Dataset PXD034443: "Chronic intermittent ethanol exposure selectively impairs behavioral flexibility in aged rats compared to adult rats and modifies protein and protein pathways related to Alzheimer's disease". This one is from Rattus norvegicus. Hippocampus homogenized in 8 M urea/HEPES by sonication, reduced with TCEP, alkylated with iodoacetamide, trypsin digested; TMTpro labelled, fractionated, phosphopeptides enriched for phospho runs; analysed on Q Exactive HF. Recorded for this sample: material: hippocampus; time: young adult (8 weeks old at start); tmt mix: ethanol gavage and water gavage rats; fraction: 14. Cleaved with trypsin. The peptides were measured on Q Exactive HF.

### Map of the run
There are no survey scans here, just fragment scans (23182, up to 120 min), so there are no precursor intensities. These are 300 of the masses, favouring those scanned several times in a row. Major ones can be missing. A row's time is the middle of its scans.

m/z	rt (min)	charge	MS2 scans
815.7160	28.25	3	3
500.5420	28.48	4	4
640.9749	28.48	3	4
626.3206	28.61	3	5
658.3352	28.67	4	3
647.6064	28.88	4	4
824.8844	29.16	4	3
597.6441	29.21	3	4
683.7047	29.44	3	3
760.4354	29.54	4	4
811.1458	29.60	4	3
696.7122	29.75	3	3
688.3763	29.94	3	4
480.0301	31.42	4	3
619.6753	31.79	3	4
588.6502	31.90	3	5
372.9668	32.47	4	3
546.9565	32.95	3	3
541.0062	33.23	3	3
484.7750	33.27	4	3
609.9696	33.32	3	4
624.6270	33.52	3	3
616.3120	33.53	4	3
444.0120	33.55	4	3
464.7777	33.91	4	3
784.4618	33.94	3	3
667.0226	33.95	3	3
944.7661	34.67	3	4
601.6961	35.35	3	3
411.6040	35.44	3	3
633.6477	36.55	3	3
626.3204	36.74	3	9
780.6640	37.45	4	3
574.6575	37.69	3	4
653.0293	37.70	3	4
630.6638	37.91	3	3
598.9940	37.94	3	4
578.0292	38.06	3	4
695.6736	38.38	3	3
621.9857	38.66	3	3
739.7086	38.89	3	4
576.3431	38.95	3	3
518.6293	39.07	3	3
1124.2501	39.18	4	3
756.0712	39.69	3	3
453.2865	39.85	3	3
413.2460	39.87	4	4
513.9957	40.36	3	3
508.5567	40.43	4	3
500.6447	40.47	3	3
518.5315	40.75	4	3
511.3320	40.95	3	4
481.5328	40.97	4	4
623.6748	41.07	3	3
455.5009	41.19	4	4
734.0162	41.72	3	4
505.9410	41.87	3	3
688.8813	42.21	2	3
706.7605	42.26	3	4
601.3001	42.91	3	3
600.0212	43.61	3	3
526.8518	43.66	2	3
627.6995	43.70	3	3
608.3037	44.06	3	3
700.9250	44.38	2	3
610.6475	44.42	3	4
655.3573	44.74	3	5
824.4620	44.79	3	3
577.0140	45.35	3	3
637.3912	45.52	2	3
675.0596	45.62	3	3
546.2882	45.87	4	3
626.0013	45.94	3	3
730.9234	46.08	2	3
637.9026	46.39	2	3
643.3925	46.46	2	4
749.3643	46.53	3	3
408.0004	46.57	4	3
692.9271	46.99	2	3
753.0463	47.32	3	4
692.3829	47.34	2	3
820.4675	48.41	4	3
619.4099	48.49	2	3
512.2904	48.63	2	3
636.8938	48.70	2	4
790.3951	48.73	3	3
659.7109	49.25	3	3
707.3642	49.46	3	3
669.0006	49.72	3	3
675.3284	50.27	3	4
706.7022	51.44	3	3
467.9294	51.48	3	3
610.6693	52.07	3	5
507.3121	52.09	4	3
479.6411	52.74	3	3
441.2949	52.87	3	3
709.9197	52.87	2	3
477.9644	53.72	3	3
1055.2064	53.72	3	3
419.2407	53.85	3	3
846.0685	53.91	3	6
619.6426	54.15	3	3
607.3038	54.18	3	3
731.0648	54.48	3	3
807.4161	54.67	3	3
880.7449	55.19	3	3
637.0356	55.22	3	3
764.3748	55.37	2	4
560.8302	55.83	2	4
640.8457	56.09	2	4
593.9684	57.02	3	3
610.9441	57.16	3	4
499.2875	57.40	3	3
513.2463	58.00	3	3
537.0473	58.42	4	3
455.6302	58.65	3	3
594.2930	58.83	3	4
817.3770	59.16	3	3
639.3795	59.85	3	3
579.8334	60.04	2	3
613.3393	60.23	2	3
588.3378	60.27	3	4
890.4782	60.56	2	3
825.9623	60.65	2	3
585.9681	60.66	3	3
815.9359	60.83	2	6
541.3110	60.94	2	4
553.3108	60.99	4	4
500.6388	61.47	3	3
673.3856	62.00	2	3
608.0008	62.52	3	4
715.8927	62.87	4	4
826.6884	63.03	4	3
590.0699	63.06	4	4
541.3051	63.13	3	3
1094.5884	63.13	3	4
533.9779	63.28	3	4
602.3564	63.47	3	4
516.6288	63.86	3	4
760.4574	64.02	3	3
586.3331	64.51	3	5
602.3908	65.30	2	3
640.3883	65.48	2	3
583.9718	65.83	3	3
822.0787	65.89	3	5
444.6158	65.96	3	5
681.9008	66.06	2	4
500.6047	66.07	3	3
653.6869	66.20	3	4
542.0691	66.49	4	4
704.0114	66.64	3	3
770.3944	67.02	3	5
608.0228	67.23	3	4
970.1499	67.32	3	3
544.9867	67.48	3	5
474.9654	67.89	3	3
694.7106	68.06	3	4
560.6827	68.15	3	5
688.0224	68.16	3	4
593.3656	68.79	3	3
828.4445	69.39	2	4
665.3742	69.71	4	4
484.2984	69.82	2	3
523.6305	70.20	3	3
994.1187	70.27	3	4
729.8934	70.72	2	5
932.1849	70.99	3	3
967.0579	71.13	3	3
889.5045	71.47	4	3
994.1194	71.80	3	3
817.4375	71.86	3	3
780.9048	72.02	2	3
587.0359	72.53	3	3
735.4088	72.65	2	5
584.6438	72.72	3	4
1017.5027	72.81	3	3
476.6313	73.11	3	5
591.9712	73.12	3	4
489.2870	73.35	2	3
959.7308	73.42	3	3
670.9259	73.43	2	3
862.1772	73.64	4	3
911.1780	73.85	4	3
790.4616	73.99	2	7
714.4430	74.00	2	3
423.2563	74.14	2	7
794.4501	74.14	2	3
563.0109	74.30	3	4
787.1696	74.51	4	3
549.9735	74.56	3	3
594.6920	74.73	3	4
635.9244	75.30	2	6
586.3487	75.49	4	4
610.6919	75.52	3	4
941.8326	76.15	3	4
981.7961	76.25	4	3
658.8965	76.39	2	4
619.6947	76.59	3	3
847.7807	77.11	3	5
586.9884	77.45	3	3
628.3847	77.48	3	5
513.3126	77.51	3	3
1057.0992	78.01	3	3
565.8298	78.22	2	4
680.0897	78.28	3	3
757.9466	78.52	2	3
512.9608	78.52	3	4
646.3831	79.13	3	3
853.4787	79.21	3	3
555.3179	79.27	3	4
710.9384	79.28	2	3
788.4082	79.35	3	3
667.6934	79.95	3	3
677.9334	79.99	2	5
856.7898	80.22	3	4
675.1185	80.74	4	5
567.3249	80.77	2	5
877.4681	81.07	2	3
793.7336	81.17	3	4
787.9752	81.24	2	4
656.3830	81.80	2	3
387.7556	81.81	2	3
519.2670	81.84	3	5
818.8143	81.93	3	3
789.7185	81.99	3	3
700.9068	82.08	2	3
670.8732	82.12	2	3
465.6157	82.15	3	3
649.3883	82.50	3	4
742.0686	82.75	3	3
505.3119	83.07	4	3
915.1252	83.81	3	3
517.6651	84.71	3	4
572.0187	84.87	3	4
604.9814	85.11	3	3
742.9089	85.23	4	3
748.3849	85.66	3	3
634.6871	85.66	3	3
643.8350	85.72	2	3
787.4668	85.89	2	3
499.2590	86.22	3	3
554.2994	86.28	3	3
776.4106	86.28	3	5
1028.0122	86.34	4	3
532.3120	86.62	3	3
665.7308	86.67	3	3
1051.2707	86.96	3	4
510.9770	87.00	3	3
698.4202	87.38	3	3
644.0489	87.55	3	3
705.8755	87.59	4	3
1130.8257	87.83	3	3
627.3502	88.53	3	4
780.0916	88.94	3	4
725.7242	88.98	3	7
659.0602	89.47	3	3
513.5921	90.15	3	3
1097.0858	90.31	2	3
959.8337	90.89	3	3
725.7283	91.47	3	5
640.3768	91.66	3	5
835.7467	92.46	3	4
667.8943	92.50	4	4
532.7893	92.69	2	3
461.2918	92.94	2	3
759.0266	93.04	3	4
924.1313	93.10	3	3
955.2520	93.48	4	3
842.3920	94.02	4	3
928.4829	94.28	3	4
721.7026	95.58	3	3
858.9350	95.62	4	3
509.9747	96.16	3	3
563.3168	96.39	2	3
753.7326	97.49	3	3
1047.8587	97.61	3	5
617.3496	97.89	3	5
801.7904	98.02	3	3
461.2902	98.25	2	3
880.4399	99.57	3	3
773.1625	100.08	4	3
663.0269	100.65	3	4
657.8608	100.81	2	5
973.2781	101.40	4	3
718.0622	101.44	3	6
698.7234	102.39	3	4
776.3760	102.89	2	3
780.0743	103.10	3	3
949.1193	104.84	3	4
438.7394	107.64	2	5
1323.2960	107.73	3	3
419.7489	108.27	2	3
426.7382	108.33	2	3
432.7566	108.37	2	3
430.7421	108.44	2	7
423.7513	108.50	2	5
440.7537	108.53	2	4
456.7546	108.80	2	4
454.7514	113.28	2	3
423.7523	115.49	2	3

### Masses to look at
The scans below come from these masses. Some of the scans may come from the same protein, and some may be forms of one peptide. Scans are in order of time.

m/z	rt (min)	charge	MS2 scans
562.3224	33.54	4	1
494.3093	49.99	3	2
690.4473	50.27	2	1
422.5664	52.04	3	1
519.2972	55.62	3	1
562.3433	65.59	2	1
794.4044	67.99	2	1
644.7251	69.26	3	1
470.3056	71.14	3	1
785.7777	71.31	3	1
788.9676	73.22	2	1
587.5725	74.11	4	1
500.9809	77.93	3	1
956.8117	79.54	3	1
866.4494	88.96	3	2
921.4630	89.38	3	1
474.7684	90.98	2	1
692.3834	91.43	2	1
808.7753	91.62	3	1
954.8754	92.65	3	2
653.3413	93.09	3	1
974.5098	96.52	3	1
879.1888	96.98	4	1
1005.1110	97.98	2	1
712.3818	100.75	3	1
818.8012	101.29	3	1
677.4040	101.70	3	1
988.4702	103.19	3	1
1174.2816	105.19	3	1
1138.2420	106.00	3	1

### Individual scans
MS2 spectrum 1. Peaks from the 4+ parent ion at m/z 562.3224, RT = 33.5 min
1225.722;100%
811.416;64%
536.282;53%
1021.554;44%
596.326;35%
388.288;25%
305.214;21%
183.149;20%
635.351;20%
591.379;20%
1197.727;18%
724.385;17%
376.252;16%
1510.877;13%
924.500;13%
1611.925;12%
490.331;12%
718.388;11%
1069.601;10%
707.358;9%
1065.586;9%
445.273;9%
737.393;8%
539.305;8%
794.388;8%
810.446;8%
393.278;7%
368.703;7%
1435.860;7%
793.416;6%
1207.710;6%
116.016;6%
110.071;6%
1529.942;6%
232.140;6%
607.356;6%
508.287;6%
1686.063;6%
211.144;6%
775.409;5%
Marked peaks: 232.14 is y2 +GR, 539.31 is y5 +GIH, 596.33 is y6 +G, 724.39 is y7 +Q, 811.42 is y8 +S, 924.50 is y9 +I, 1021.55 is y10 +P, 1510.88 is y12 +GK[+304.2071], 1611.93 is y13 +T, 376.25 is b1 +[+304.2071]-A, 536.28 is b2 +C[+57.0215], 635.35 is b3 +V, 793.42 is b5 +TG, 1225.72 is b6 +K[+304.2071], 1435.86 is b8 +PI, 707.36 is y7-NH3, 794.39 is y8-NH3, 718.39 is b4-H2O, 775.41 is b5-H2O, 1207.71 is b6-H2O, 508.29 is a2, 607.36 is a3, 1197.73 is a6, 183.15 is int(PI-CO), 211.14 is int(PI), 490.33 is int(GK[+304.2071]), 591.38 is int(TGK[+304.2071]), 110.07 is imm H, 305.21 is tag ion
Putative peptide: [+304.2071]-AC[+57.0215]VTGK[+304.2071]PISQGGIHGR
P(correct): 0.99
Also possible: n/a
Protein: Glutamate dehydrogenase 1, mitochondrial (Glud1, P10860)

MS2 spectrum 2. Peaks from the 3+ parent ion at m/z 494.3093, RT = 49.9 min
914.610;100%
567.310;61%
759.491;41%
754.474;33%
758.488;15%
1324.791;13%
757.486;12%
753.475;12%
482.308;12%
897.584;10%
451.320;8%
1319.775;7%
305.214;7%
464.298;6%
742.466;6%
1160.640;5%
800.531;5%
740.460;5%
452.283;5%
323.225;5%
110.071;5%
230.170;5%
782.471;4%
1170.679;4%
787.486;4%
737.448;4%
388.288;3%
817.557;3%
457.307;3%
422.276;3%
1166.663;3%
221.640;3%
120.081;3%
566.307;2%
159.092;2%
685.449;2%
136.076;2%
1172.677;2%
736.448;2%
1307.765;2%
Marked peaks: 451.32 is y1 +K[+304.2071], 817.56 is y4 +PLR, 914.61 is y5 +P, 452.28 is b1 +[+304.2071]-F, 567.31 is b2 +D, 800.53 is y4-NH3, 897.58 is y5-NH3, 464.30 is int(PPLR), 120.08 is imm F, 305.21 is tag ion
Putative peptide: [+304.2071]-FDPPLRK[+304.2071]
P(correct): 0.95
Also possible: n/a
Protein: Mitogen-activated protein kinase kinase kinase kinase 3 (Map4k3, Q924I2)

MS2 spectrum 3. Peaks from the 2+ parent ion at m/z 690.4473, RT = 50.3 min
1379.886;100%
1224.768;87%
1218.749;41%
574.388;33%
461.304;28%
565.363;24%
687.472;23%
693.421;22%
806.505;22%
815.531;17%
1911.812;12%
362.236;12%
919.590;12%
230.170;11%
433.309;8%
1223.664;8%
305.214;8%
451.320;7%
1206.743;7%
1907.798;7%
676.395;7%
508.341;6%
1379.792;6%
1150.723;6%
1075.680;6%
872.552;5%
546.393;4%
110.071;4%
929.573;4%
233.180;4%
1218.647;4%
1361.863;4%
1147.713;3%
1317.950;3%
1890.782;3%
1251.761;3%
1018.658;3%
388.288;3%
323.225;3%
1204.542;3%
Marked peaks: 451.32 is y1 +K[+304.2071], 508.34 is y2 +G, 565.36 is y3 +G, 693.42 is y4 +Q, 806.51 is y5 +I, 919.59 is y6 +I, 1018.66 is y7 +V, 362.24 is b1 +[+304.2071]-G, 461.30 is b2 +V, 574.39 is b3 +I, 687.47 is b4 +I, 815.53 is b5 +Q, 872.55 is b6 +G, 929.57 is b7 +G, 676.40 is y4-NH3, 433.31 is a2, 546.39 is a3, 1379.89 is p, 305.21 is tag ion
Putative peptide: [+304.2071]-GVIIQGGK[+304.2071]
P(correct): 0.99
Also possible: n/a
Protein: Neuropilin-1 (Nrp1, Q9QWJ9)

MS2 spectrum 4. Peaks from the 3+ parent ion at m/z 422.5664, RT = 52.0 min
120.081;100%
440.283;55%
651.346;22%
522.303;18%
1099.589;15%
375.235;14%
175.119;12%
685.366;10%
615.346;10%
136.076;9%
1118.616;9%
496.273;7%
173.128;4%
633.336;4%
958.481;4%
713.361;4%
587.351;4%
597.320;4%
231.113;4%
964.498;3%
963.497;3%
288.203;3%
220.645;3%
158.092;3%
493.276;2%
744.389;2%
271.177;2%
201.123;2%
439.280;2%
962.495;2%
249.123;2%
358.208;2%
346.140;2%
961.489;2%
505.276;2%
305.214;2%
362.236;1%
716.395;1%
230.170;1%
Marked peaks: 175.12 is y1 +R, 288.20 is y2 +I, 375.24 is y3 +S, 522.30 is y4 +F, 651.35 is y5 +E, 615.35 is b2 +[+304.2071]-FY, 744.39 is b3 +E, 158.09 is y1-NH3, 271.18 is y2-NH3, 358.21 is y3-NH3, 505.28 is y4-NH3, 633.34 is y5-H2O, 587.35 is a2, 716.40 is a3, 173.13 is int(SI-CO), 201.12 is int(SI), 120.08 is imm F, 136.08 is imm Y, 305.21 is tag ion
Putative peptide: [+304.2071]-FYEFSIR
P(correct): 0.99
Also possible: n/a
Protein: CYFIP related Rac1 interactor A (Cyria, A6HAQ2)

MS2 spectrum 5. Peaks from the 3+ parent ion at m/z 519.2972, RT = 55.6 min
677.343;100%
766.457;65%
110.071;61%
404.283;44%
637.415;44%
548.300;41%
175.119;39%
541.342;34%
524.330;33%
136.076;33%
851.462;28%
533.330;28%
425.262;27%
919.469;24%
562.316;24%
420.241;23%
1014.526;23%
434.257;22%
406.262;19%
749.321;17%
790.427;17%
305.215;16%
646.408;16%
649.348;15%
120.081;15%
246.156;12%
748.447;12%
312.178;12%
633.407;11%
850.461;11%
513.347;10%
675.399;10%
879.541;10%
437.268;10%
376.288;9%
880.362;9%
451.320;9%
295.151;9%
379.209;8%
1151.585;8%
Marked peaks: 175.12 is y1 +R, 312.18 is y2 +H, 425.26 is y3 +I, 524.33 is y4 +V, 637.42 is y5 +L, 766.46 is y6 +E, 879.54 is y7 +I, 420.24 is b1 +[+304.2071]-D, 548.30 is b2 +Q, 677.34 is b3 +E, 790.43 is b4 +I, 919.47 is b5 +E, 295.15 is y2-NH3, 748.45 is y6-H2O, 649.35 is a3, 110.07 is imm H, 305.22 is tag ion
Putative peptide: [+304.2071]-DQEIELVIHR
P(correct): 0.99
Also possible: n/a
Protein: 5-azacytidine induced gene 1 (Predicted), isoform CRA_a (Cep131, A6HLA8)

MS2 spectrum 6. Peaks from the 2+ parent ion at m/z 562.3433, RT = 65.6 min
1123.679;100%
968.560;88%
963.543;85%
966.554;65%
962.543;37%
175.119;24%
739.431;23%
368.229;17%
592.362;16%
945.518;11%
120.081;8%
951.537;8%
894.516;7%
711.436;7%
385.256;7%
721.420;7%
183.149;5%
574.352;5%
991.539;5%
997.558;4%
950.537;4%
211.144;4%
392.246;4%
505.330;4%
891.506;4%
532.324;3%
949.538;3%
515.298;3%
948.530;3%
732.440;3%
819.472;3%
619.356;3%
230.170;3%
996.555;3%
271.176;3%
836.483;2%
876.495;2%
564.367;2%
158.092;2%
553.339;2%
Marked peaks: 175.12 is y1 +R, 385.26 is y3 +PI, 532.32 is y4 +F, 619.36 is y5 +S, 732.44 is y6 +L, 392.25 is b1 +[+304.2071]-S, 505.33 is b2 +L, 592.36 is b3 +S, 739.43 is b4 +F, 836.48 is b5 +P, 158.09 is y1-NH3, 271.18 is y2-NH3, 368.23 is y3-NH3, 515.30 is y4-NH3, 574.35 is b3-H2O, 721.42 is b4-H2O, 564.37 is a3, 711.44 is a4, 553.34 is p-H2O^2+, 1123.68 is p, 120.08 is imm F
Putative peptide: [+304.2071]-SLSFPIR
P(correct): 0.98
Also possible: n/a
Protein: Glutamate dehydrogenase 1, mitochondrial (Glud1, P10860)

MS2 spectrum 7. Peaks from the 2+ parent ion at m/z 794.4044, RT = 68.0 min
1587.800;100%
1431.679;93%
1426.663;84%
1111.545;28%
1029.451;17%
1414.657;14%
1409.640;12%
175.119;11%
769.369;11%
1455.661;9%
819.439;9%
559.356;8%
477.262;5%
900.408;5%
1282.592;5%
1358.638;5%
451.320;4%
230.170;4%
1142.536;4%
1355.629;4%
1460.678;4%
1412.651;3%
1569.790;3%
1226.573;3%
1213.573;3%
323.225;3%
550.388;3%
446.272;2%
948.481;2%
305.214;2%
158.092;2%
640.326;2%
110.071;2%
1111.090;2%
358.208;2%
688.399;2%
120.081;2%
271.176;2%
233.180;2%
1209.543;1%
Marked peaks: 175.12 is y1 +R, 446.27 is y4 +ASL, 559.36 is y5 +I, 688.40 is y6 +E, 819.44 is y7 +M, 948.48 is y8 +E, 1111.55 is y9 +Y, 1226.57 is y10 +D, 477.26 is b2 +[+304.2071]-GD, 640.33 is b3 +Y, 769.37 is b4 +E, 900.41 is b5 +M, 1029.45 is b6 +E, 1142.54 is b7 +I, 1213.57 is b8 +A, 158.09 is y1-NH3, 271.18 is y2-NH3, 358.21 is y3-NH3, 1209.54 is y10-NH3, 1282.59 is b9-H2O, 1587.80 is p, 305.21 is tag ion
Putative peptide: [+304.2071]-GDYEMEIASLR
P(correct): 0.99
Also possible: n/a
Protein: Coiled-coil domain containing 136 (Ccdc136, D4AAR7)

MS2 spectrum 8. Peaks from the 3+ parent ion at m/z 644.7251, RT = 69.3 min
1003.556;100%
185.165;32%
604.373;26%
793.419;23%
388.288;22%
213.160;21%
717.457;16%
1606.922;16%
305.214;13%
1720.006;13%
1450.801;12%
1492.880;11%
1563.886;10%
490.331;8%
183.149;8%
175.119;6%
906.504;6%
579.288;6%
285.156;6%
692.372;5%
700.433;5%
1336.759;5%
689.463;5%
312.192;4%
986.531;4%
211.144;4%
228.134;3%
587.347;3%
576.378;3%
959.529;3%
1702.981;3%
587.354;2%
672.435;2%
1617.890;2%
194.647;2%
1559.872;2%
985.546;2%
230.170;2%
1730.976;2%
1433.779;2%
Marked peaks: 175.12 is y1 +R, 579.29 is y4 +FQE, 692.37 is y5 +I, 793.42 is y6 +T, 906.50 is y7 +I, 1003.56 is y8 +P, 1492.88 is y10 +GK[+304.2071], 1606.92 is y11 +N, 1720.01 is y12 +I, 213.16 is b2 +LV, 985.55 is y8-H2O, 986.53 is y8-NH3, 1702.98 is y12-NH3, 185.17 is a2, 183.15 is int(PI-CO), 211.14 is int(PI), 228.13 is int(IN), 285.16 is int(ING), 312.19 is int(PIT), 490.33 is int(GK[+304.2071]), 604.37 is int(NGK[+304.2071]), 717.46 is int(INGK[+304.2071]), 305.21 is tag ion
Putative peptide: LVINGK[+304.2071]PITIFQER
P(correct): 0.99
Also possible: n/a
Protein: Glyceraldehyde-3-phosphate dehydrogenase (Gapdh, P04797)

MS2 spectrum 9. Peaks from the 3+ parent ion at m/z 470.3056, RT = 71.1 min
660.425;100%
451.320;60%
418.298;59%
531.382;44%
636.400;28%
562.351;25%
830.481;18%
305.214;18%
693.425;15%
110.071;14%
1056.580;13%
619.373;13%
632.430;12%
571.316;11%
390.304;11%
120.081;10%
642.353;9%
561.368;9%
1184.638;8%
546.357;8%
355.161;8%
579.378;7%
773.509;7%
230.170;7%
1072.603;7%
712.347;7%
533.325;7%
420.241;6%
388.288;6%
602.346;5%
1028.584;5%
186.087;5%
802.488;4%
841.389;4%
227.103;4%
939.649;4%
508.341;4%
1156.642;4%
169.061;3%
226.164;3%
Marked peaks: 451.32 is y1 +K[+304.2071], 226.16 is y1^2+, 579.38 is y2 +Q, 636.40 is y3 +G, 418.30 is b1 +[+304.2071]-L, 531.38 is b2 +L, 660.43 is b3 +E, 773.51 is b4 +L, 561.37 is y2-H2O, 562.35 is y2-NH3, 619.37 is y3-NH3, 390.30 is a1, 632.43 is a3, 186.09 is int(GQ), 305.21 is tag ion
Putative peptide: [+304.2071]-LLELGQK[+304.2071]
P(correct): 0.50
Also possible: [+304.2071]-LLEIGQK[+304.2071], 0.50
Mass alone cannot separate the I and L versions.
Protein: Immunoglobulin superfamily member 10 (Igsf10, Q6WRH9)

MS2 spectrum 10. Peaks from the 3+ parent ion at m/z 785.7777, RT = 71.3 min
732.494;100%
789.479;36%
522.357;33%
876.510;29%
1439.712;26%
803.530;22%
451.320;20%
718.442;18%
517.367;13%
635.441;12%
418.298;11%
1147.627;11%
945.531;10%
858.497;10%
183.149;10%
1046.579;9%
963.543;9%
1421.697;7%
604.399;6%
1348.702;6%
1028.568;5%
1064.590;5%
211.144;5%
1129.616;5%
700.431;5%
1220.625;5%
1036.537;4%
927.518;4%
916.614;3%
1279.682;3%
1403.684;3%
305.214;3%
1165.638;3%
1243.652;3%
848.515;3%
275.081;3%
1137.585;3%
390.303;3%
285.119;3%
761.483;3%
Marked peaks: 451.32 is y1 +K[+304.2071], 522.36 is y2 +A, 635.44 is y3 +L, 732.49 is y4 +P, 803.53 is y5 +A, 916.61 is y6 +L, 418.30 is b1 +[+304.2071]-I, 517.37 is b2 +V, 604.40 is b3 +S, 718.44 is b4 +N, 789.48 is b5 +A, 876.51 is b6 +S, 963.54 is b7 +S, 1064.59 is b8 +T, 1165.64 is b9 +T, 1279.68 is b10 +N, 1439.71 is b11 +C[+57.0215], 700.43 is b4-H2O, 858.50 is b6-H2O, 945.53 is b7-H2O, 1046.58 is b8-H2O, 1147.63 is b9-H2O, 1421.70 is b11-H2O, 390.30 is a1, 761.48 is a5, 848.52 is a6, 183.15 is int(PL-CO), 211.14 is int(PL), 275.08 is int(NC[+57.0215]), 305.21 is tag ion
Putative peptide: [+304.2071]-IVSNASSTTNC[+57.0215]LAPLAK[+304.2071]
P(correct): 0.99
Also possible: n/a
Protein: a variant or close relative of Glyceraldehyde-3-phosphate dehydrogenase (Gapdh, P04797)

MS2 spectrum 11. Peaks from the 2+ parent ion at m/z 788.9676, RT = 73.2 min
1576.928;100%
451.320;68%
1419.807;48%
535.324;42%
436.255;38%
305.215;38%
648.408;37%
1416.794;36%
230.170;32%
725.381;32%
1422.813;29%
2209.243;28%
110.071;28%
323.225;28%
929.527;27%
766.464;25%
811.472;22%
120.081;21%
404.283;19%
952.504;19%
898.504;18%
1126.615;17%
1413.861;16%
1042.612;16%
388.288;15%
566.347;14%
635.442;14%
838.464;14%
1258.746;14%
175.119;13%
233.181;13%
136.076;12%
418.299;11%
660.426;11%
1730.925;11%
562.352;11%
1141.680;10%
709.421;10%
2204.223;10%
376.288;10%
Marked peaks: 451.32 is y1 +K[+304.2071], 566.35 is y2 +D, 766.46 is y4 +SI, 929.53 is y5 +Y, 1042.61 is y6 +I, 1141.68 is y7 +V, 436.26 is b1 +[+304.2071]-M, 535.32 is b2 +V, 648.41 is b3 +I, 811.47 is b4 +Y, 898.50 is b5 +S, 1126.62 is b7 +ID, 1576.93 is p, 136.08 is imm Y, 305.22 is tag ion
Putative peptide: [+304.2071]-MVIYSIDK[+304.2071]
P(correct): 0.99
Also possible: n/a
Protein: PAT complex subunit CCDC47 (Ccdc47, Q5U2X6)

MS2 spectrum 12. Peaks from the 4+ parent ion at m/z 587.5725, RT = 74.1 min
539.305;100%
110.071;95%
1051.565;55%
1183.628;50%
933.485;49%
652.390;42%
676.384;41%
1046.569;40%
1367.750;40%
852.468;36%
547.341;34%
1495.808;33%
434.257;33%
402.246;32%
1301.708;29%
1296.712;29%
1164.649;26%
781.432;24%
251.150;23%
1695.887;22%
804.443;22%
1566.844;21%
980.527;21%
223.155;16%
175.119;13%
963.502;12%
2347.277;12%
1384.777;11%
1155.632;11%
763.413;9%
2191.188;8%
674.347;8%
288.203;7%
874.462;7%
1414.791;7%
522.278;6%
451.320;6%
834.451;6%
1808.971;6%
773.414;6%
Marked peaks: 175.12 is y1 +R, 288.20 is y2 +L, 402.25 is y3 +N, 539.31 is y4 +H, 652.39 is y5 +I, 781.43 is y6 +E, 852.47 is y7 +A, 980.53 is y8 +Q, 1051.57 is y9 +A, 1164.65 is y10 +L, 1301.71 is y11 +H, 1414.79 is y12 +L, 434.26 is b1 +[+304.2071]-E, 547.34 is b2 +I, 676.38 is b3 +E, 804.44 is b4 +Q, 933.49 is b5 +E, 1046.57 is b6 +L, 1183.63 is b7 +H, 1296.71 is b8 +L, 1367.75 is b9 +A, 1495.81 is b10 +Q, 1566.84 is b11 +A, 1695.89 is b12 +E, 1808.97 is b13 +I, 522.28 is y4-NH3, 834.45 is y7-H2O, 963.50 is y8-NH3, 1155.63 is a7, 2347.28 is p, 223.16 is int(LH-CO), 251.15 is int(LH), 110.07 is imm H
Putative peptide: [+304.2071]-EIEQELHLAQAEIHNLR
P(correct): 0.99
Also possible: n/a
Protein: Coiled-coil domain containing 136 (Ccdc136, D4AAR7)

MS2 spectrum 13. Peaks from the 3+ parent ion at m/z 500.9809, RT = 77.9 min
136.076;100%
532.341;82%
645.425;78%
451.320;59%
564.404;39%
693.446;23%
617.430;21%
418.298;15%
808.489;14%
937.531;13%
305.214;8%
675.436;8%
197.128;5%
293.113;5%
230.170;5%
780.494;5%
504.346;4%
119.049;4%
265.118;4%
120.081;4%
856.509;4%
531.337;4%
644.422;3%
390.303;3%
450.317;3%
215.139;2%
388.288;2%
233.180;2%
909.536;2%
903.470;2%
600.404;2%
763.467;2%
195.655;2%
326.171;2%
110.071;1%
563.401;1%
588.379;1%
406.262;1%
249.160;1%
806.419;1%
Marked peaks: 451.32 is y1 +K[+304.2071], 564.40 is y2 +L, 693.45 is y3 +E, 856.51 is y4 +Y, 418.30 is b1 +[+304.2071]-L, 532.34 is b2 +N, 645.43 is b3 +L, 808.49 is b4 +Y, 937.53 is b5 +E, 675.44 is y3-H2O, 390.30 is a1, 504.35 is a2, 617.43 is a3, 780.49 is a4, 909.54 is a5, 265.12 is int(YE-CO), 293.11 is int(YE), 136.08 is imm Y, 305.21 is tag ion
Putative peptide: [+304.2071]-LNLYELK[+304.2071]
P(correct): 0.99
Also possible: n/a
Protein: Proteasome subunit beta type-3 (Psmb3, P40112)

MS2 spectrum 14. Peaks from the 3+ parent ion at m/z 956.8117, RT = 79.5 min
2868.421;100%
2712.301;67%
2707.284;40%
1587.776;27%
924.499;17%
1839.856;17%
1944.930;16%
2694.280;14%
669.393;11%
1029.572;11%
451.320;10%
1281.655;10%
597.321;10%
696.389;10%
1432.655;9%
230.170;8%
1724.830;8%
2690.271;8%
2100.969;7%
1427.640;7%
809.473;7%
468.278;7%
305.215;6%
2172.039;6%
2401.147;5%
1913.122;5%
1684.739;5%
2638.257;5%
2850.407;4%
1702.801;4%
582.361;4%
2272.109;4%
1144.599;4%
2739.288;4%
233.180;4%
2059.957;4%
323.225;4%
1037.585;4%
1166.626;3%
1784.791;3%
Marked peaks: 451.32 is y1 +K[+304.2071], 582.36 is y2 +M, 669.39 is y3 +S, 1029.57 is y6 +FNV, 1144.60 is y7 +D, 1587.78 is y11, 1702.80 is y12 +D, 1944.93 is y14 +IE, 2059.96 is y15 +D, 2272.11 is y17 +VI, 2401.15 is y18 +E, 468.28 is b1 +[+304.2071]-Y, 597.32 is b2 +E, 696.39 is b3 +V, 809.47 is b4 +I, 924.50 is b5 +D, 1037.59 is b6 +I, 1166.63 is b7 +E, 1281.66 is b8 +D, 1724.83 is b12, 1839.86 is b13 +D, 2100.97 is b15 +FN, 2868.42 is p, 305.22 is tag ion
Putative peptide: [+304.2071]-YEVIDIEDGRDDDFNVSMK[+304.2071]
P(correct): 0.99
Also possible: n/a
Protein: Rho guanine nucleotide exchange factor 9 (Arhgef9, A0ABK0KXX9)

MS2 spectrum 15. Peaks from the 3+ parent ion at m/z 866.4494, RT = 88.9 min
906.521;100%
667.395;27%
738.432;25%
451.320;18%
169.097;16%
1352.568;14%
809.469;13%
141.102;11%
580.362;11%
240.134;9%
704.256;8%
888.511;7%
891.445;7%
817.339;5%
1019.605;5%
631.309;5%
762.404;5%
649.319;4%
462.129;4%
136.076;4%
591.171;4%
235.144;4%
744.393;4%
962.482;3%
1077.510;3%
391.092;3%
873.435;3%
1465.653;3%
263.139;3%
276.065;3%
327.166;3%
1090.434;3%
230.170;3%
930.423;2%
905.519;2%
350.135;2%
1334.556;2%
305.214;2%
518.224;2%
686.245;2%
Marked peaks: 451.32 is y1 +K[+304.2071], 580.36 is y2 +E, 667.40 is y3 +S, 738.43 is y4 +A, 809.47 is y5 +A, 906.52 is y6 +P, 1019.61 is y7 +I, 263.14 is b2 +VY, 649.32 is b6, 762.40 is b7 +L, 891.45 is b8 +E, 962.48 is b9 +A, 1077.51 is b10 +D, 1352.57 is b12 +C[+57.0215]D, 1465.65 is b13 +I, 888.51 is y6-H2O, 518.22 is b5-H2O, 631.31 is b6-H2O, 744.39 is b7-H2O, 873.44 is b8-H2O, 1334.56 is b12-H2O, 235.14 is a2, 141.10 is int(PA-CO), 169.10 is int(PA), 240.13 is int(PAA), 276.07 is int(DC[+57.0215]), 327.17 is int(PAAS), 350.14 is int(YEG), 391.09 is int(DC[+57.0215]D), 462.13 is int(ADC[+57.0215]D), 136.08 is imm Y, 305.21 is tag ion
Putative peptide: VYEGSILEADC[+57.0215]DILIPAASEK[+304.2071]
P(correct): 0.99
Also possible: n/a
Protein: Glutamate dehydrogenase 1, mitochondrial (Glud1, P10860)

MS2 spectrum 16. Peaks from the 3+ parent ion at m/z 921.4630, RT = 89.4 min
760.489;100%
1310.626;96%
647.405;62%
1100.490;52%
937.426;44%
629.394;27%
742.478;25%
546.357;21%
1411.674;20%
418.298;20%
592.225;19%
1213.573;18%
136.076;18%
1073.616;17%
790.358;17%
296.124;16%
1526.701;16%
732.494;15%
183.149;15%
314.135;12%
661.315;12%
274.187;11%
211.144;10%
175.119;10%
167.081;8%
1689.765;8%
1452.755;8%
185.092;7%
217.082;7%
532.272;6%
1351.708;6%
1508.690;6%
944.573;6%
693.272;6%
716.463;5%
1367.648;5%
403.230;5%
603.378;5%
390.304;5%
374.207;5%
Marked peaks: 175.12 is y1 +R, 274.19 is y2 +V, 403.23 is y3 +E, 532.27 is y4 +E, 661.32 is y5 +E, 790.36 is y6 +E, 937.43 is y7 +F, 1100.49 is y8 +Y, 1213.57 is y9 +L, 1310.63 is y10 +P, 1411.67 is y11 +T, 1526.70 is y12 +D, 1689.77 is y13 +Y, 418.30 is b1 +[+304.2071]-I, 546.36 is b2 +Q, 647.41 is b3 +T, 760.49 is b4 +L, 944.57 is b6 +PS, 1073.62 is b7 +E, 1351.71 is b9 +YD, 1452.76 is b10 +T, 1508.69 is y12-H2O, 629.39 is b3-H2O, 742.48 is b4-H2O, 390.30 is a1, 732.49 is a4, 167.08 is int(PS-H2O), 183.15 is int(LP-CO), 185.09 is int(PS), 211.14 is int(LP), 217.08 is int(SE), 296.12 is int(PSE-H2O), 314.14 is int(PSE), 374.21 is int(PLY), 592.23 is int(PSEYD), 693.27 is int(PSEYDT), 136.08 is imm Y
Putative peptide: [+304.2071]-IQTLPSEYDTPLYFEEEEVR
P(correct): 0.99
Also possible: n/a
Protein: Actin-histidine N-methyltransferase (Setd3, G3V6U9)

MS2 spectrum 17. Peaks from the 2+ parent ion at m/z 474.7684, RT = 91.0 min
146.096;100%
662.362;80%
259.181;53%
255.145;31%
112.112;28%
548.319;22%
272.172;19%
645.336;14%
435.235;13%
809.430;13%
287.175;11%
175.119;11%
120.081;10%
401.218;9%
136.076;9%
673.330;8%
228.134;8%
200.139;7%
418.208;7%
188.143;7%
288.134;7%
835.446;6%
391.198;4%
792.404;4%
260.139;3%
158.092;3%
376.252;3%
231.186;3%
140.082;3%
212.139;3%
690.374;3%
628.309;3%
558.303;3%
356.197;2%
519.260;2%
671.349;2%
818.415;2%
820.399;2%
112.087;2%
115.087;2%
Marked peaks: none made
Putative peptide: no peptide assigned

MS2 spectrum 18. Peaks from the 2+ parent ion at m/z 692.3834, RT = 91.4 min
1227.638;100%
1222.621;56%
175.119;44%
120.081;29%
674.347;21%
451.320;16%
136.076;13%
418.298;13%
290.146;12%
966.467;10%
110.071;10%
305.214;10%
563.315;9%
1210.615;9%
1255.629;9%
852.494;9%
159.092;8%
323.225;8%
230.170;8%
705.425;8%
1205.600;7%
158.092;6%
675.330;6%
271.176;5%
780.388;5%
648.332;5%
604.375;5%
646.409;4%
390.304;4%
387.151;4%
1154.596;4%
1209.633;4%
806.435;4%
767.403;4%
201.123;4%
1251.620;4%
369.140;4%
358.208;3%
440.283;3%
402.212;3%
Marked peaks: 175.12 is y1 +R, 290.15 is y2 +D, 780.39 is y6, 966.47 is y7 +W, 418.30 is b1 +[+304.2071]-L, 604.38 is b2 +W, 705.43 is b3 +T, 852.49 is b4 +F, 158.09 is y1-NH3, 390.30 is a1, 120.08 is imm F, 159.09 is imm W, 305.21 is tag ion
Putative peptide: [+304.2071]-LWTFLEDR
P(correct): 0.99
Also possible: n/a
Protein: Actin-histidine N-methyltransferase (Setd3, G3V6U9)

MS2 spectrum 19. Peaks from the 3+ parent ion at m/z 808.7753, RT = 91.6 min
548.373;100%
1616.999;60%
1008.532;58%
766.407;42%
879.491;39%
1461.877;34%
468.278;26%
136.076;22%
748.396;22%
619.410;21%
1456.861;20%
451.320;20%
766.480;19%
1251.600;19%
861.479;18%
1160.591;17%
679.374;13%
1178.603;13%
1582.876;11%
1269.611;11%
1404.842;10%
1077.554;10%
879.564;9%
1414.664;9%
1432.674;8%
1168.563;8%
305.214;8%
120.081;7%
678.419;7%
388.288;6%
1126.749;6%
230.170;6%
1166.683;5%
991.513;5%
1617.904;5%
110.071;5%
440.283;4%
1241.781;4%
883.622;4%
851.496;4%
Marked peaks: 451.32 is y1 +K[+304.2071], 548.37 is y2 +P, 619.41 is y3 +A, 766.48 is y4 +F, 879.56 is y5 +I, 440.28 is y5^2+, 468.28 is b1 +[+304.2071]-Y, 679.37 is b3 +PN, 766.41 is b4 +S, 879.49 is b5 +L, 1008.53 is b6 +E, 1168.56 is b7 +C[+57.0215], 1269.61 is b8 +T, 1432.67 is b9 +Y, 748.40 is b4-H2O, 861.48 is b5-H2O, 991.51 is b6-NH3, 1251.60 is b8-H2O, 1414.66 is b9-H2O, 851.50 is a5, 120.08 is imm F, 136.08 is imm Y, 305.21 is tag ion
Putative peptide: [+304.2071]-YPNSLEC[+57.0215]TYIIFAPK[+304.2071]
P(correct): 0.99
Also possible: n/a
Protein: Neuropilin-1 (Nrp1, Q9QWJ9)

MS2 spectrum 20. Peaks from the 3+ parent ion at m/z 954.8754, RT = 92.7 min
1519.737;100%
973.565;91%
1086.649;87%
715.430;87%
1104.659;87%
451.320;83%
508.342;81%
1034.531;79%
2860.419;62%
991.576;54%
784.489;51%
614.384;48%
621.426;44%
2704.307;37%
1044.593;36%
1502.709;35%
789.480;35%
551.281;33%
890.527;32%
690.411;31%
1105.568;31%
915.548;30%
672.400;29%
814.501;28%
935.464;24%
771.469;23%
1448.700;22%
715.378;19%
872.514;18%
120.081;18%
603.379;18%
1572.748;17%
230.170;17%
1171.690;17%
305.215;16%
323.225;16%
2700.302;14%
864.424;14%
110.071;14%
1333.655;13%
Marked peaks: 451.32 is y1 +K[+304.2071], 614.38 is y2 +Y, 715.43 is y3 +T, 814.50 is y4 +V, 915.55 is y5 +T, 1044.59 is y6 +E, 603.38 is b3 +[+304.2071]-LGQ, 690.41 is b4 +S, 789.48 is b5 +V, 890.53 is b6 +T, 991.58 is b7 +T, 1104.66 is b8 +I, 672.40 is b4-H2O, 771.47 is b5-H2O, 872.51 is b6-H2O, 973.57 is b7-H2O, 1086.65 is b8-H2O, 120.08 is imm F, 305.22 is tag ion
Putative peptide: [+304.2071]-LGQSVTTIPTVGFNVETVTYK[+304.2071]
P(correct): 0.99
Also possible: n/a
Protein: ADP-ribosylation factor 6 (Arf6, P62332)

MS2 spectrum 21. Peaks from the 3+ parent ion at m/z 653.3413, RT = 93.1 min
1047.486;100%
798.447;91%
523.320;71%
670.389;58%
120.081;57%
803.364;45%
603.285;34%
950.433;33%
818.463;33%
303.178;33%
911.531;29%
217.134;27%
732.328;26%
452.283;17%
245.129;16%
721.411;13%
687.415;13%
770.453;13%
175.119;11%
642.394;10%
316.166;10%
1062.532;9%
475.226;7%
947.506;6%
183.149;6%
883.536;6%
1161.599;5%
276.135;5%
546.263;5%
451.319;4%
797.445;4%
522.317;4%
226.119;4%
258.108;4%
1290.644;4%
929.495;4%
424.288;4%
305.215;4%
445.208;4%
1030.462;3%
Marked peaks: 175.12 is y1 +R, 303.18 is y3 +GA, 475.23 is y5 +GD, 546.26 is y6 +A, 603.29 is y7 +G, 732.33 is y8 +E, 803.36 is y9 +A, 950.43 is y10 +F, 1047.49 is y11 +P, 452.28 is b1 +[+304.2071]-F, 523.32 is b2 +A, 670.39 is b3 +F, 798.45 is b4 +Q, 911.53 is b5 +L, 1030.46 is y11-NH3, 424.29 is a1, 642.39 is a3, 770.45 is a4, 883.54 is a5, 217.13 is int(PF-CO), 245.13 is int(PF), 258.11 is int(AEG), 276.14 is int(FQ), 316.17 is int(PFA), 445.21 is int(PFAE), 120.08 is imm F, 305.22 is tag ion
Putative peptide: [+304.2071]-FAFQLPFAEGAGDGAR
P(correct): 0.99
Also possible: n/a
Protein: Protein phosphatase 1, regulatory subunit 3F (Ppp1r3f, A0A8I6AHW4)

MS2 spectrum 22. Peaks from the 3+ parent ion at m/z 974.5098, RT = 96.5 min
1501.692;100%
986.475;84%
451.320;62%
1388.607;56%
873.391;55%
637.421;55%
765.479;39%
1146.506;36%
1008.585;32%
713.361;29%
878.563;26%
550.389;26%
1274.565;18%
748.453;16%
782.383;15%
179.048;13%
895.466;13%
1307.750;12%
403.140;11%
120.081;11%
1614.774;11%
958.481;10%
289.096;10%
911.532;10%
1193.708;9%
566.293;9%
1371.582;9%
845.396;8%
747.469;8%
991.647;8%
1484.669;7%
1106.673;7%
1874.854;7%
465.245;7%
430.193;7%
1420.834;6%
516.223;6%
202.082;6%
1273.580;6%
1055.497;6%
Marked peaks: 451.32 is y1 +K[+304.2071], 550.39 is y2 +V, 637.42 is y3 +S, 765.48 is y4 +Q, 878.56 is y5 +L, 991.65 is y6 +L, 1106.67 is y7 +D, 1193.71 is y8 +S, 1307.75 is y9 +N, 1420.83 is y10 +L, 465.25 is b1 +[+304.2071]-C[+57.0215], 566.29 is b2 +T, 713.36 is b3 +F, 873.39 is b4 +C[+57.0215], 986.48 is b5 +I, 1146.51 is b6 +C[+57.0215], 1274.57 is b7 +Q, 1388.61 is b8 +N, 1501.69 is b9 +L, 1614.77 is b10 +L, 747.47 is y4-H2O, 748.45 is y4-NH3, 1371.58 is b8-NH3, 1484.67 is b9-NH3, 845.40 is a4, 958.48 is a5, 202.08 is int(NS), 289.10 is int(C[+57.0215]Q), 403.14 is int(C[+57.0215]QN), 430.19 is int(LNSD), 516.22 is int(IC[+57.0215]QN), 120.08 is imm F
Putative peptide: [+304.2071]-C[+57.0215]TFC[+57.0215]IC[+57.0215]QNLLNSDLLQSVK[+304.2071]
P(correct): 0.99
Also possible: n/a
Protein: Ras homolog gene family member T1 (Rhot1, A0A0G2K777)

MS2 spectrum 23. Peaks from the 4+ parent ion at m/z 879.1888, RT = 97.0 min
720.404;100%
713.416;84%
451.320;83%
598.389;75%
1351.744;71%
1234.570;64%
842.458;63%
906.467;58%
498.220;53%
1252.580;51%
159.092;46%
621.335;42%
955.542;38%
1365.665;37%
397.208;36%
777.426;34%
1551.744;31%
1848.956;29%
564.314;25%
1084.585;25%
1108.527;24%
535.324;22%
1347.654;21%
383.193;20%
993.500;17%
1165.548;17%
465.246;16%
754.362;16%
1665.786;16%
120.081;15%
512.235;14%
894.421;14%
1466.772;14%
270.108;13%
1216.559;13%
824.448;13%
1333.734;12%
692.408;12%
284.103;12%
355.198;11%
Marked peaks: 451.32 is y1 +K[+304.2071], 598.39 is y2 +F, 713.42 is y3 +D, 842.46 is y4 +E, 955.54 is y5 +L, 1084.59 is y6 +E, 1351.74 is y8 +PK[+42.0106], 1466.77 is y9 +D, 1848.96 is y13, 465.25 is b1 +[+304.2071]-C[+57.0215], 564.31 is b2 +V, 621.34 is b3 +G, 720.40 is b4 +V, 777.43 is b5 +G, 906.47 is b6 +E, 993.50 is b7 +S, 1108.53 is b8 +D, 1165.55 is b9 +G, 1252.58 is b10 +S, 1365.67 is b11 +I, 1551.74 is b12 +W, 1665.79 is b13 +N, 824.45 is y4-H2O, 1333.73 is y8-H2O, 1234.57 is b10-H2O, 1347.65 is b11-H2O, 692.41 is a4, 270.11 is int(PDG), 383.19 is int(DPK[+42.0106]), 397.21 is int(PK[+42.0106]E), 498.22 is int(PDGID), 512.24 is int(DPK[+42.0106]E), 754.36 is int(PK[+42.0106]ELED), 120.08 is imm F, 159.09 is imm W
Putative peptide: [+304.2071]-C[+57.0215]VGVGESDGSIWNPDGIDPK[+42.0106]ELEDFK[+304.2071]
P(correct): 0.90
Also possible: n/a
Protein: Glutamate dehydrogenase 1, mitochondrial (Glud1, P10860)

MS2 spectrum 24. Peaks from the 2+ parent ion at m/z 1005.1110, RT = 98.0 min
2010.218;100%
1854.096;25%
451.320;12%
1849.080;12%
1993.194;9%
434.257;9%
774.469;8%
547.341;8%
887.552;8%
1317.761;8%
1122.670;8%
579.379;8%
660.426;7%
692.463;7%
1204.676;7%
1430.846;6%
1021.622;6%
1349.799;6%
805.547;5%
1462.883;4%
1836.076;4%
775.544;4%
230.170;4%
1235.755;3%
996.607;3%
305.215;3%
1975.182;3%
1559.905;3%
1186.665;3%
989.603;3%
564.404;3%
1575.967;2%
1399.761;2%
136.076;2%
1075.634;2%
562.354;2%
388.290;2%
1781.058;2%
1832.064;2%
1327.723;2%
Marked peaks: 451.32 is y1 +K[+304.2071], 579.38 is y2 +Q, 692.46 is y3 +L, 805.55 is y4 +L, 1021.62 is y6 +SE, 1122.67 is y7 +T, 1235.76 is y8 +L, 1349.80 is y9 +N, 1462.88 is y10 +L, 1575.97 is y11 +I, 434.26 is b1 +[+304.2071]-E, 547.34 is b2 +I, 660.43 is b3 +L, 774.47 is b4 +N, 887.55 is b5 +L, 1075.63 is b7 +TS, 1204.68 is b8 +E, 1317.76 is b9 +L, 1430.85 is b10 +L, 562.35 is y2-NH3, 1186.67 is b8-H2O, 996.61 is p-NH3^2+, 305.22 is tag ion
Putative peptide: [+304.2071]-EILNLTSELLQK[+304.2071]
P(correct): 0.99
Also possible: n/a
Protein: Actin-histidine N-methyltransferase (Setd3, G3V6U9)

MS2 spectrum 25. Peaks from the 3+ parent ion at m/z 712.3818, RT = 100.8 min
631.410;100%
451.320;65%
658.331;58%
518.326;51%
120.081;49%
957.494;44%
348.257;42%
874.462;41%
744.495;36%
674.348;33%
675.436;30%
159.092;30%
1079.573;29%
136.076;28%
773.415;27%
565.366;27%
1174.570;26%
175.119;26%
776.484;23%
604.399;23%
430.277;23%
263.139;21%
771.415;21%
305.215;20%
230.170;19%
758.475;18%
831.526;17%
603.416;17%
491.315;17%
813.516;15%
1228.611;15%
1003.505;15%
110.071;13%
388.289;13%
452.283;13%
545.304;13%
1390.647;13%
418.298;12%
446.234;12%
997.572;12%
Marked peaks: 175.12 is y1 +R, 658.33 is y5, 771.42 is y6 +L, 957.49 is y7 +W, 1228.61 is y10 +GDV, 491.32 is b2 +[+304.2071]-SV, 604.40 is b3 +I, 675.44 is b4 +A, 776.48 is b5 +T, 1079.57 is b8 +MGD, 758.48 is b5-H2O, 159.09 is imm W, 305.22 is tag ion
Putative peptide: [+304.2071]-SVIATMGDVWLPWAER
P(correct): 0.99
Also possible: n/a
Protein: Protein phosphatase 1, regulatory subunit 3F (Ppp1r3f, A0A8I6AHW4)
Likely interfering peptide: [+304.2071]-GVGIISEGNETVEDIAAR [z=3] - 430.28 is y4, 518.33 is b3, 545.30 is y5, 631.41 is b4, 674.35 is y6, 744.50 is b5, 773.42 is y7, 831.53 is b6, 874.46 is y8, 1003.51 is y9, 1174.57 is y11, 1390.65 is y13

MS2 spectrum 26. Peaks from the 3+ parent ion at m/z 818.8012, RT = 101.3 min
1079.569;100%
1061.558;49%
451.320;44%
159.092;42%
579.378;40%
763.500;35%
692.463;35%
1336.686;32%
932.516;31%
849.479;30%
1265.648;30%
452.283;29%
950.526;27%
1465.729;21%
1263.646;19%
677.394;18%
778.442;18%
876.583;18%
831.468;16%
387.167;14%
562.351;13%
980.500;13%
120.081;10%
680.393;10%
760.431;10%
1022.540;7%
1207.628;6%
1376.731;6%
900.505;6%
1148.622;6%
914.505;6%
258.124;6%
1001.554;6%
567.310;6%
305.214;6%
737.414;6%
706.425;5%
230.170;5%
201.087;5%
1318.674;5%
Marked peaks: 451.32 is y1 +K[+304.2071], 579.38 is y2 +Q, 692.46 is y3 +L, 763.50 is y4 +A, 876.58 is y5 +L, 452.28 is b1 +[+304.2071]-F, 677.39 is b3 +PQ, 778.44 is b4 +T, 849.48 is b5 +A, 950.53 is b6 +T, 1079.57 is b7 +E, 1265.65 is b8 +W, 1336.69 is b9 +A, 1465.73 is b10 +E, 562.35 is y2-NH3, 760.43 is b4-H2O, 831.47 is b5-H2O, 932.52 is b6-H2O, 1061.56 is b7-H2O, 1318.67 is b9-H2O, 201.09 is int(AE), 258.12 is int(WA), 387.17 is int(EWA), 120.08 is imm F, 159.09 is imm W, 305.21 is tag ion
Putative peptide: [+304.2071]-FPQTATEWAEILALQK[+304.2071]
P(correct): 0.99
Also possible: n/a
Protein: Protein Aster-A (Gramd1a, Q3KR56)

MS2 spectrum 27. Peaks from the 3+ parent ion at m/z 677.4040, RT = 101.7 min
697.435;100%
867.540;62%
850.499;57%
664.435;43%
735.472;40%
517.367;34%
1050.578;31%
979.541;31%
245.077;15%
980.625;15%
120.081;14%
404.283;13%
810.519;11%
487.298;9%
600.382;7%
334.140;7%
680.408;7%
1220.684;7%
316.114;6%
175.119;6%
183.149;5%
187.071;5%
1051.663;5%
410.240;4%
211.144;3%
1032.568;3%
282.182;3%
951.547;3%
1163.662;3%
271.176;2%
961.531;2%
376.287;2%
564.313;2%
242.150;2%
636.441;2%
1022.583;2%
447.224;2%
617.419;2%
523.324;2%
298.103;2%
Marked peaks: 175.12 is y1 +R, 487.30 is y4 +AQL, 600.38 is y5 +L, 697.44 is y6 +P, 810.52 is y7 +L, 867.54 is y8 +G, 980.63 is y9 +L, 1051.66 is y10 +A, 404.28 is b1 +[+304.2071]-V, 517.37 is b2 +L, 664.44 is b3 +F, 735.47 is b4 +A, 850.50 is b5 +D, 979.54 is b6 +E, 1050.58 is b7 +A, 1163.66 is b8 +L, 1220.68 is b9 +G, 271.18 is y2-NH3, 680.41 is y6-NH3, 961.53 is b6-H2O, 1032.57 is b7-H2O, 376.29 is a1, 636.44 is a3, 951.55 is a6, 1022.58 is a7, 183.15 is int(LP-CO), 187.07 is int(AD), 211.14 is int(LP), 242.15 is int(QL), 245.08 is int(DE), 282.18 is int(PLA), 298.10 is int(ADE-H2O), 316.11 is int(ADE), 334.14 is int(FAD), 410.24 is int(PLAQ), 447.22 is int(LFAD), 523.32 is int(PLAQL), 120.08 is imm F
Putative peptide: [+304.2071]-VLFADEALGLPLAQLR
P(correct): 0.99
Also possible: n/a
Protein: Protein phosphatase 1, regulatory subunit 3F (Ppp1r3f, A0A8I6AHW4)

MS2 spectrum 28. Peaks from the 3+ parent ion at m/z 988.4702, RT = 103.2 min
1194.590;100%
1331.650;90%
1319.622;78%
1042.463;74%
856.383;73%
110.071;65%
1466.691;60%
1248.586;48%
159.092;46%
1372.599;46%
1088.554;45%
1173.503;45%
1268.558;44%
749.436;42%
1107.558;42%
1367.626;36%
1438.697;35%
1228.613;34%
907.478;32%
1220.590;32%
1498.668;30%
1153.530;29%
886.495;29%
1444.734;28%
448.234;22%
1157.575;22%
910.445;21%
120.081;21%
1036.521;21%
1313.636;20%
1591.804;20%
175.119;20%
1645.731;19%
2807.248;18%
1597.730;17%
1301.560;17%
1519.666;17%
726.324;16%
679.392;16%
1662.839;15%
Marked peaks: 175.12 is y1 +R, 679.39 is y5, 907.48 is y8 +GGN, 1036.52 is y9 +E, 1107.56 is y10 +A, 1194.59 is y11 +S, 1331.65 is y12 +H, 1444.73 is y13 +L, 1591.80 is y14 +F, 1662.84 is y15 +A, 856.38 is b4, 1042.46 is b5 +W, 1173.50 is b6 +M, 1301.56 is b7 +Q, 1372.60 is b8 +A, 1519.67 is b9 +F, 1313.64 is y12-H2O, 110.07 is imm H, 120.08 is imm F, 159.09 is imm W
Putative peptide: [+304.2071]-FC[+57.0215]EDWMQAFLHSAEGGNPFLFR
P(correct): 0.99
Also possible: n/a
Protein: Similar to human chromosome 17 open reading frame 75 (C10h17orf75, D3ZEJ9)

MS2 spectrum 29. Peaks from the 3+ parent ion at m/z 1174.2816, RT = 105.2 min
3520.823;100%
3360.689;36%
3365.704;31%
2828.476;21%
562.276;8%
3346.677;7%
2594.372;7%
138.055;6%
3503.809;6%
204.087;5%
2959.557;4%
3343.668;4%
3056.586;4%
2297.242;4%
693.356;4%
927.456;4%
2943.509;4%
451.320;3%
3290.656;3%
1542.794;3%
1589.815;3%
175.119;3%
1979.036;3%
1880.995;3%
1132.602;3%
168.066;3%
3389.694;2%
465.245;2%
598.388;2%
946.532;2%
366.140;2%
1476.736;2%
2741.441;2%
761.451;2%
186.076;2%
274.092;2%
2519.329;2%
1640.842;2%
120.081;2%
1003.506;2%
Marked peaks: 175.12 is y1 +R, 562.28 is y4 +NC[+57.0215]L, 1003.51 is y9, 1542.79 is y14, 1881.00 is y18, 2297.24 is y21 +LFR, 2594.37 is y24 +PAE, 2741.44 is y25 +F, 2828.48 is y26 +S, 2943.51 is y27 +D, 3056.59 is y28 +L, 465.25 is b1 +[+304.2071]-C[+57.0215], 693.36 is b3 +LD, 927.46 is b5 +SF, 1640.84 is b11, 1979.04 is b15, 2959.56 is b25, 3520.82 is p, 120.08 is imm F
Putative peptide: [+304.2071]-C[+57.0215]LDSFPAELFRPGALPLLSELAAADNC[+57.0215]LR
P(correct): 0.90
Also possible: n/a
Protein: Leucine rich repeat containing 47 (Lrrc47, F1LT49)

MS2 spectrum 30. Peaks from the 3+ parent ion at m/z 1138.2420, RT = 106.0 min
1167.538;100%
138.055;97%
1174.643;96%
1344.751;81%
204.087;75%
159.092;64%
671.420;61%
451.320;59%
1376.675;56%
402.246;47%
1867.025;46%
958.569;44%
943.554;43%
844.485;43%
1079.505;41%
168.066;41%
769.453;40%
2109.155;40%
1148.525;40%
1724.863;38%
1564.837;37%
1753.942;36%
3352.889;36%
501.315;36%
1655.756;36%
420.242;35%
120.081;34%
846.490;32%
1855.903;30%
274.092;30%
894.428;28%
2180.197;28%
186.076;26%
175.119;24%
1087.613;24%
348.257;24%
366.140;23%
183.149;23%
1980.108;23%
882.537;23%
Marked peaks: 175.12 is y1 +R, 1079.51 is y20^2+, 846.49 is b5, 943.55 is b6 +P
Putative peptide: [+304.2071]-LAEDLPPNTLDELIDELGGPENVAEMTGR
P(correct): 0.60
Also possible: anything else, 0.40
Protein: Protein strawberry notch homolog 1 (Sbno1, Q5BJL5), if the peptide is right

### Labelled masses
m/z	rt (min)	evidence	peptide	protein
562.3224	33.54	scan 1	[+304.2071]-AC[+57.0215]VTGK[+304.2071]PISQGGIHGR	Glud1
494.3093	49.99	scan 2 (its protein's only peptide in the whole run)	[+304.2071]-FDPPLRK[+304.2071]	Map4k3 (rests on one peptide)
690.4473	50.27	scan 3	[+304.2071]-GVIIQGGK[+304.2071]	Nrp1
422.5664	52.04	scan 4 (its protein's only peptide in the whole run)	[+304.2071]-FYEFSIR	Cyria (rests on one peptide)
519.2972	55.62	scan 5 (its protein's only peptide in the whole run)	[+304.2071]-DQEIELVIHR	Cep131 (rests on one peptide)
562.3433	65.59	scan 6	[+304.2071]-SLSFPIR	Glud1
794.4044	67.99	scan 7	[+304.2071]-GDYEMEIASLR	Ccdc136
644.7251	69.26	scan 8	LVINGK[+304.2071]PITIFQER	Gapdh
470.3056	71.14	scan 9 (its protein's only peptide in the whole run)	[+304.2071]-LLELGQK[+304.2071] (I or L uncertain)	Igsf10 (rests on one peptide)
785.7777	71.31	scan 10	[+304.2071]-IVSNASSTTNC[+57.0215]LAPLAK[+304.2071]	a variant or close relative of Gapdh
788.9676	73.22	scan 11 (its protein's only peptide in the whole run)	[+304.2071]-MVIYSIDK[+304.2071]	Ccdc47 (rests on one peptide)
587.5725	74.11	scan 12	[+304.2071]-EIEQELHLAQAEIHNLR	Ccdc136
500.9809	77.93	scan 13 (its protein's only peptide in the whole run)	[+304.2071]-LNLYELK[+304.2071]	Psmb3 (rests on one peptide)
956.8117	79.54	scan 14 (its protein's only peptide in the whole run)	[+304.2071]-YEVIDIEDGRDDDFNVSMK[+304.2071]	Arhgef9 (rests on one peptide)
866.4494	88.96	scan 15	VYEGSILEADC[+57.0215]DILIPAASEK[+304.2071]	Glud1
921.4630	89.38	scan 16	[+304.2071]-IQTLPSEYDTPLYFEEEEVR	Setd3
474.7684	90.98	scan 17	unknown	-
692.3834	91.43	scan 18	[+304.2071]-LWTFLEDR	Setd3
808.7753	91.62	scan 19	[+304.2071]-YPNSLEC[+57.0215]TYIIFAPK[+304.2071]	Nrp1
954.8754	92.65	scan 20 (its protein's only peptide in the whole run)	[+304.2071]-LGQSVTTIPTVGFNVETVTYK[+304.2071]	Arf6 (rests on one peptide)
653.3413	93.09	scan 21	[+304.2071]-FAFQLPFAEGAGDGAR	Ppp1r3f
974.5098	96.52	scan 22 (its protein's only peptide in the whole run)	[+304.2071]-C[+57.0215]TFC[+57.0215]IC[+57.0215]QNLLNSDLLQSVK[+304.2071]	Rhot1 (rests on one peptide)
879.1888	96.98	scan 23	[+304.2071]-C[+57.0215]VGVGESDGSIWNPDGIDPK[+42.0106]ELEDFK[+304.2071]	Glud1
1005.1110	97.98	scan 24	[+304.2071]-EILNLTSELLQK[+304.2071]	Setd3
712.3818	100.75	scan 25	[+304.2071]-SVIATMGDVWLPWAER	Ppp1r3f
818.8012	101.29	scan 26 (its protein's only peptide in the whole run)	[+304.2071]-FPQTATEWAEILALQK[+304.2071]	Gramd1a (rests on one peptide)
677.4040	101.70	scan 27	[+304.2071]-VLFADEALGLPLAQLR	Ppp1r3f
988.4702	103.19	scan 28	[+304.2071]-FC[+57.0215]EDWMQAFLHSAEGGNPFLFR	C10h17orf75
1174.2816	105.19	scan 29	[+304.2071]-C[+57.0215]LDSFPAELFRPGALPLLSELAAADNC[+57.0215]LR	Lrrc47
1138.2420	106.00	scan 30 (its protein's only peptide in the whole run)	[+304.2071]-LAEDLPPNTLDELIDELGGPENVAEMTGR (uncertain)	Sbno1, if the peptide is right (rests on one peptide)

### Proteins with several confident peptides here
- Scans 1, 6, 15 and 23: 4 peptides of Glutamate dehydrogenase 1, mitochondrial (Glud1, P10860). These scans cover residues 117-123, 253-268, 327-352 and 366-386 of its 558 residues.
- Scans 3 and 19: 2 peptides of Neuropilin-1 (Nrp1, Q9QWJ9). These scans cover residues 167-181 and 497-504 of its 922 residues.
- Scans 7 and 12: 2 peptides of Coiled-coil domain containing 136 (Ccdc136, D4AAR7). These scans cover residues 250-266 and 302-312 of its 1249 residues.
- Scans 8 and 10: 2 peptides of Glyceraldehyde-3-phosphate dehydrogenase (Gapdh, P04797) or of its close relatives.
- Scans 16, 18 and 24: 3 peptides of Actin-histidine N-methyltransferase (Setd3, G3V6U9). These scans cover residues 24-35, 176-195 and 426-433 of its 596 residues.
- Scans 21, 25 and 27: 3 peptides of Protein phosphatase 1, regulatory subunit 3F (Ppp1r3f, A0A8I6AHW4). These scans cover residues 37-52, 242-257 and 611-626 of its 801 residues.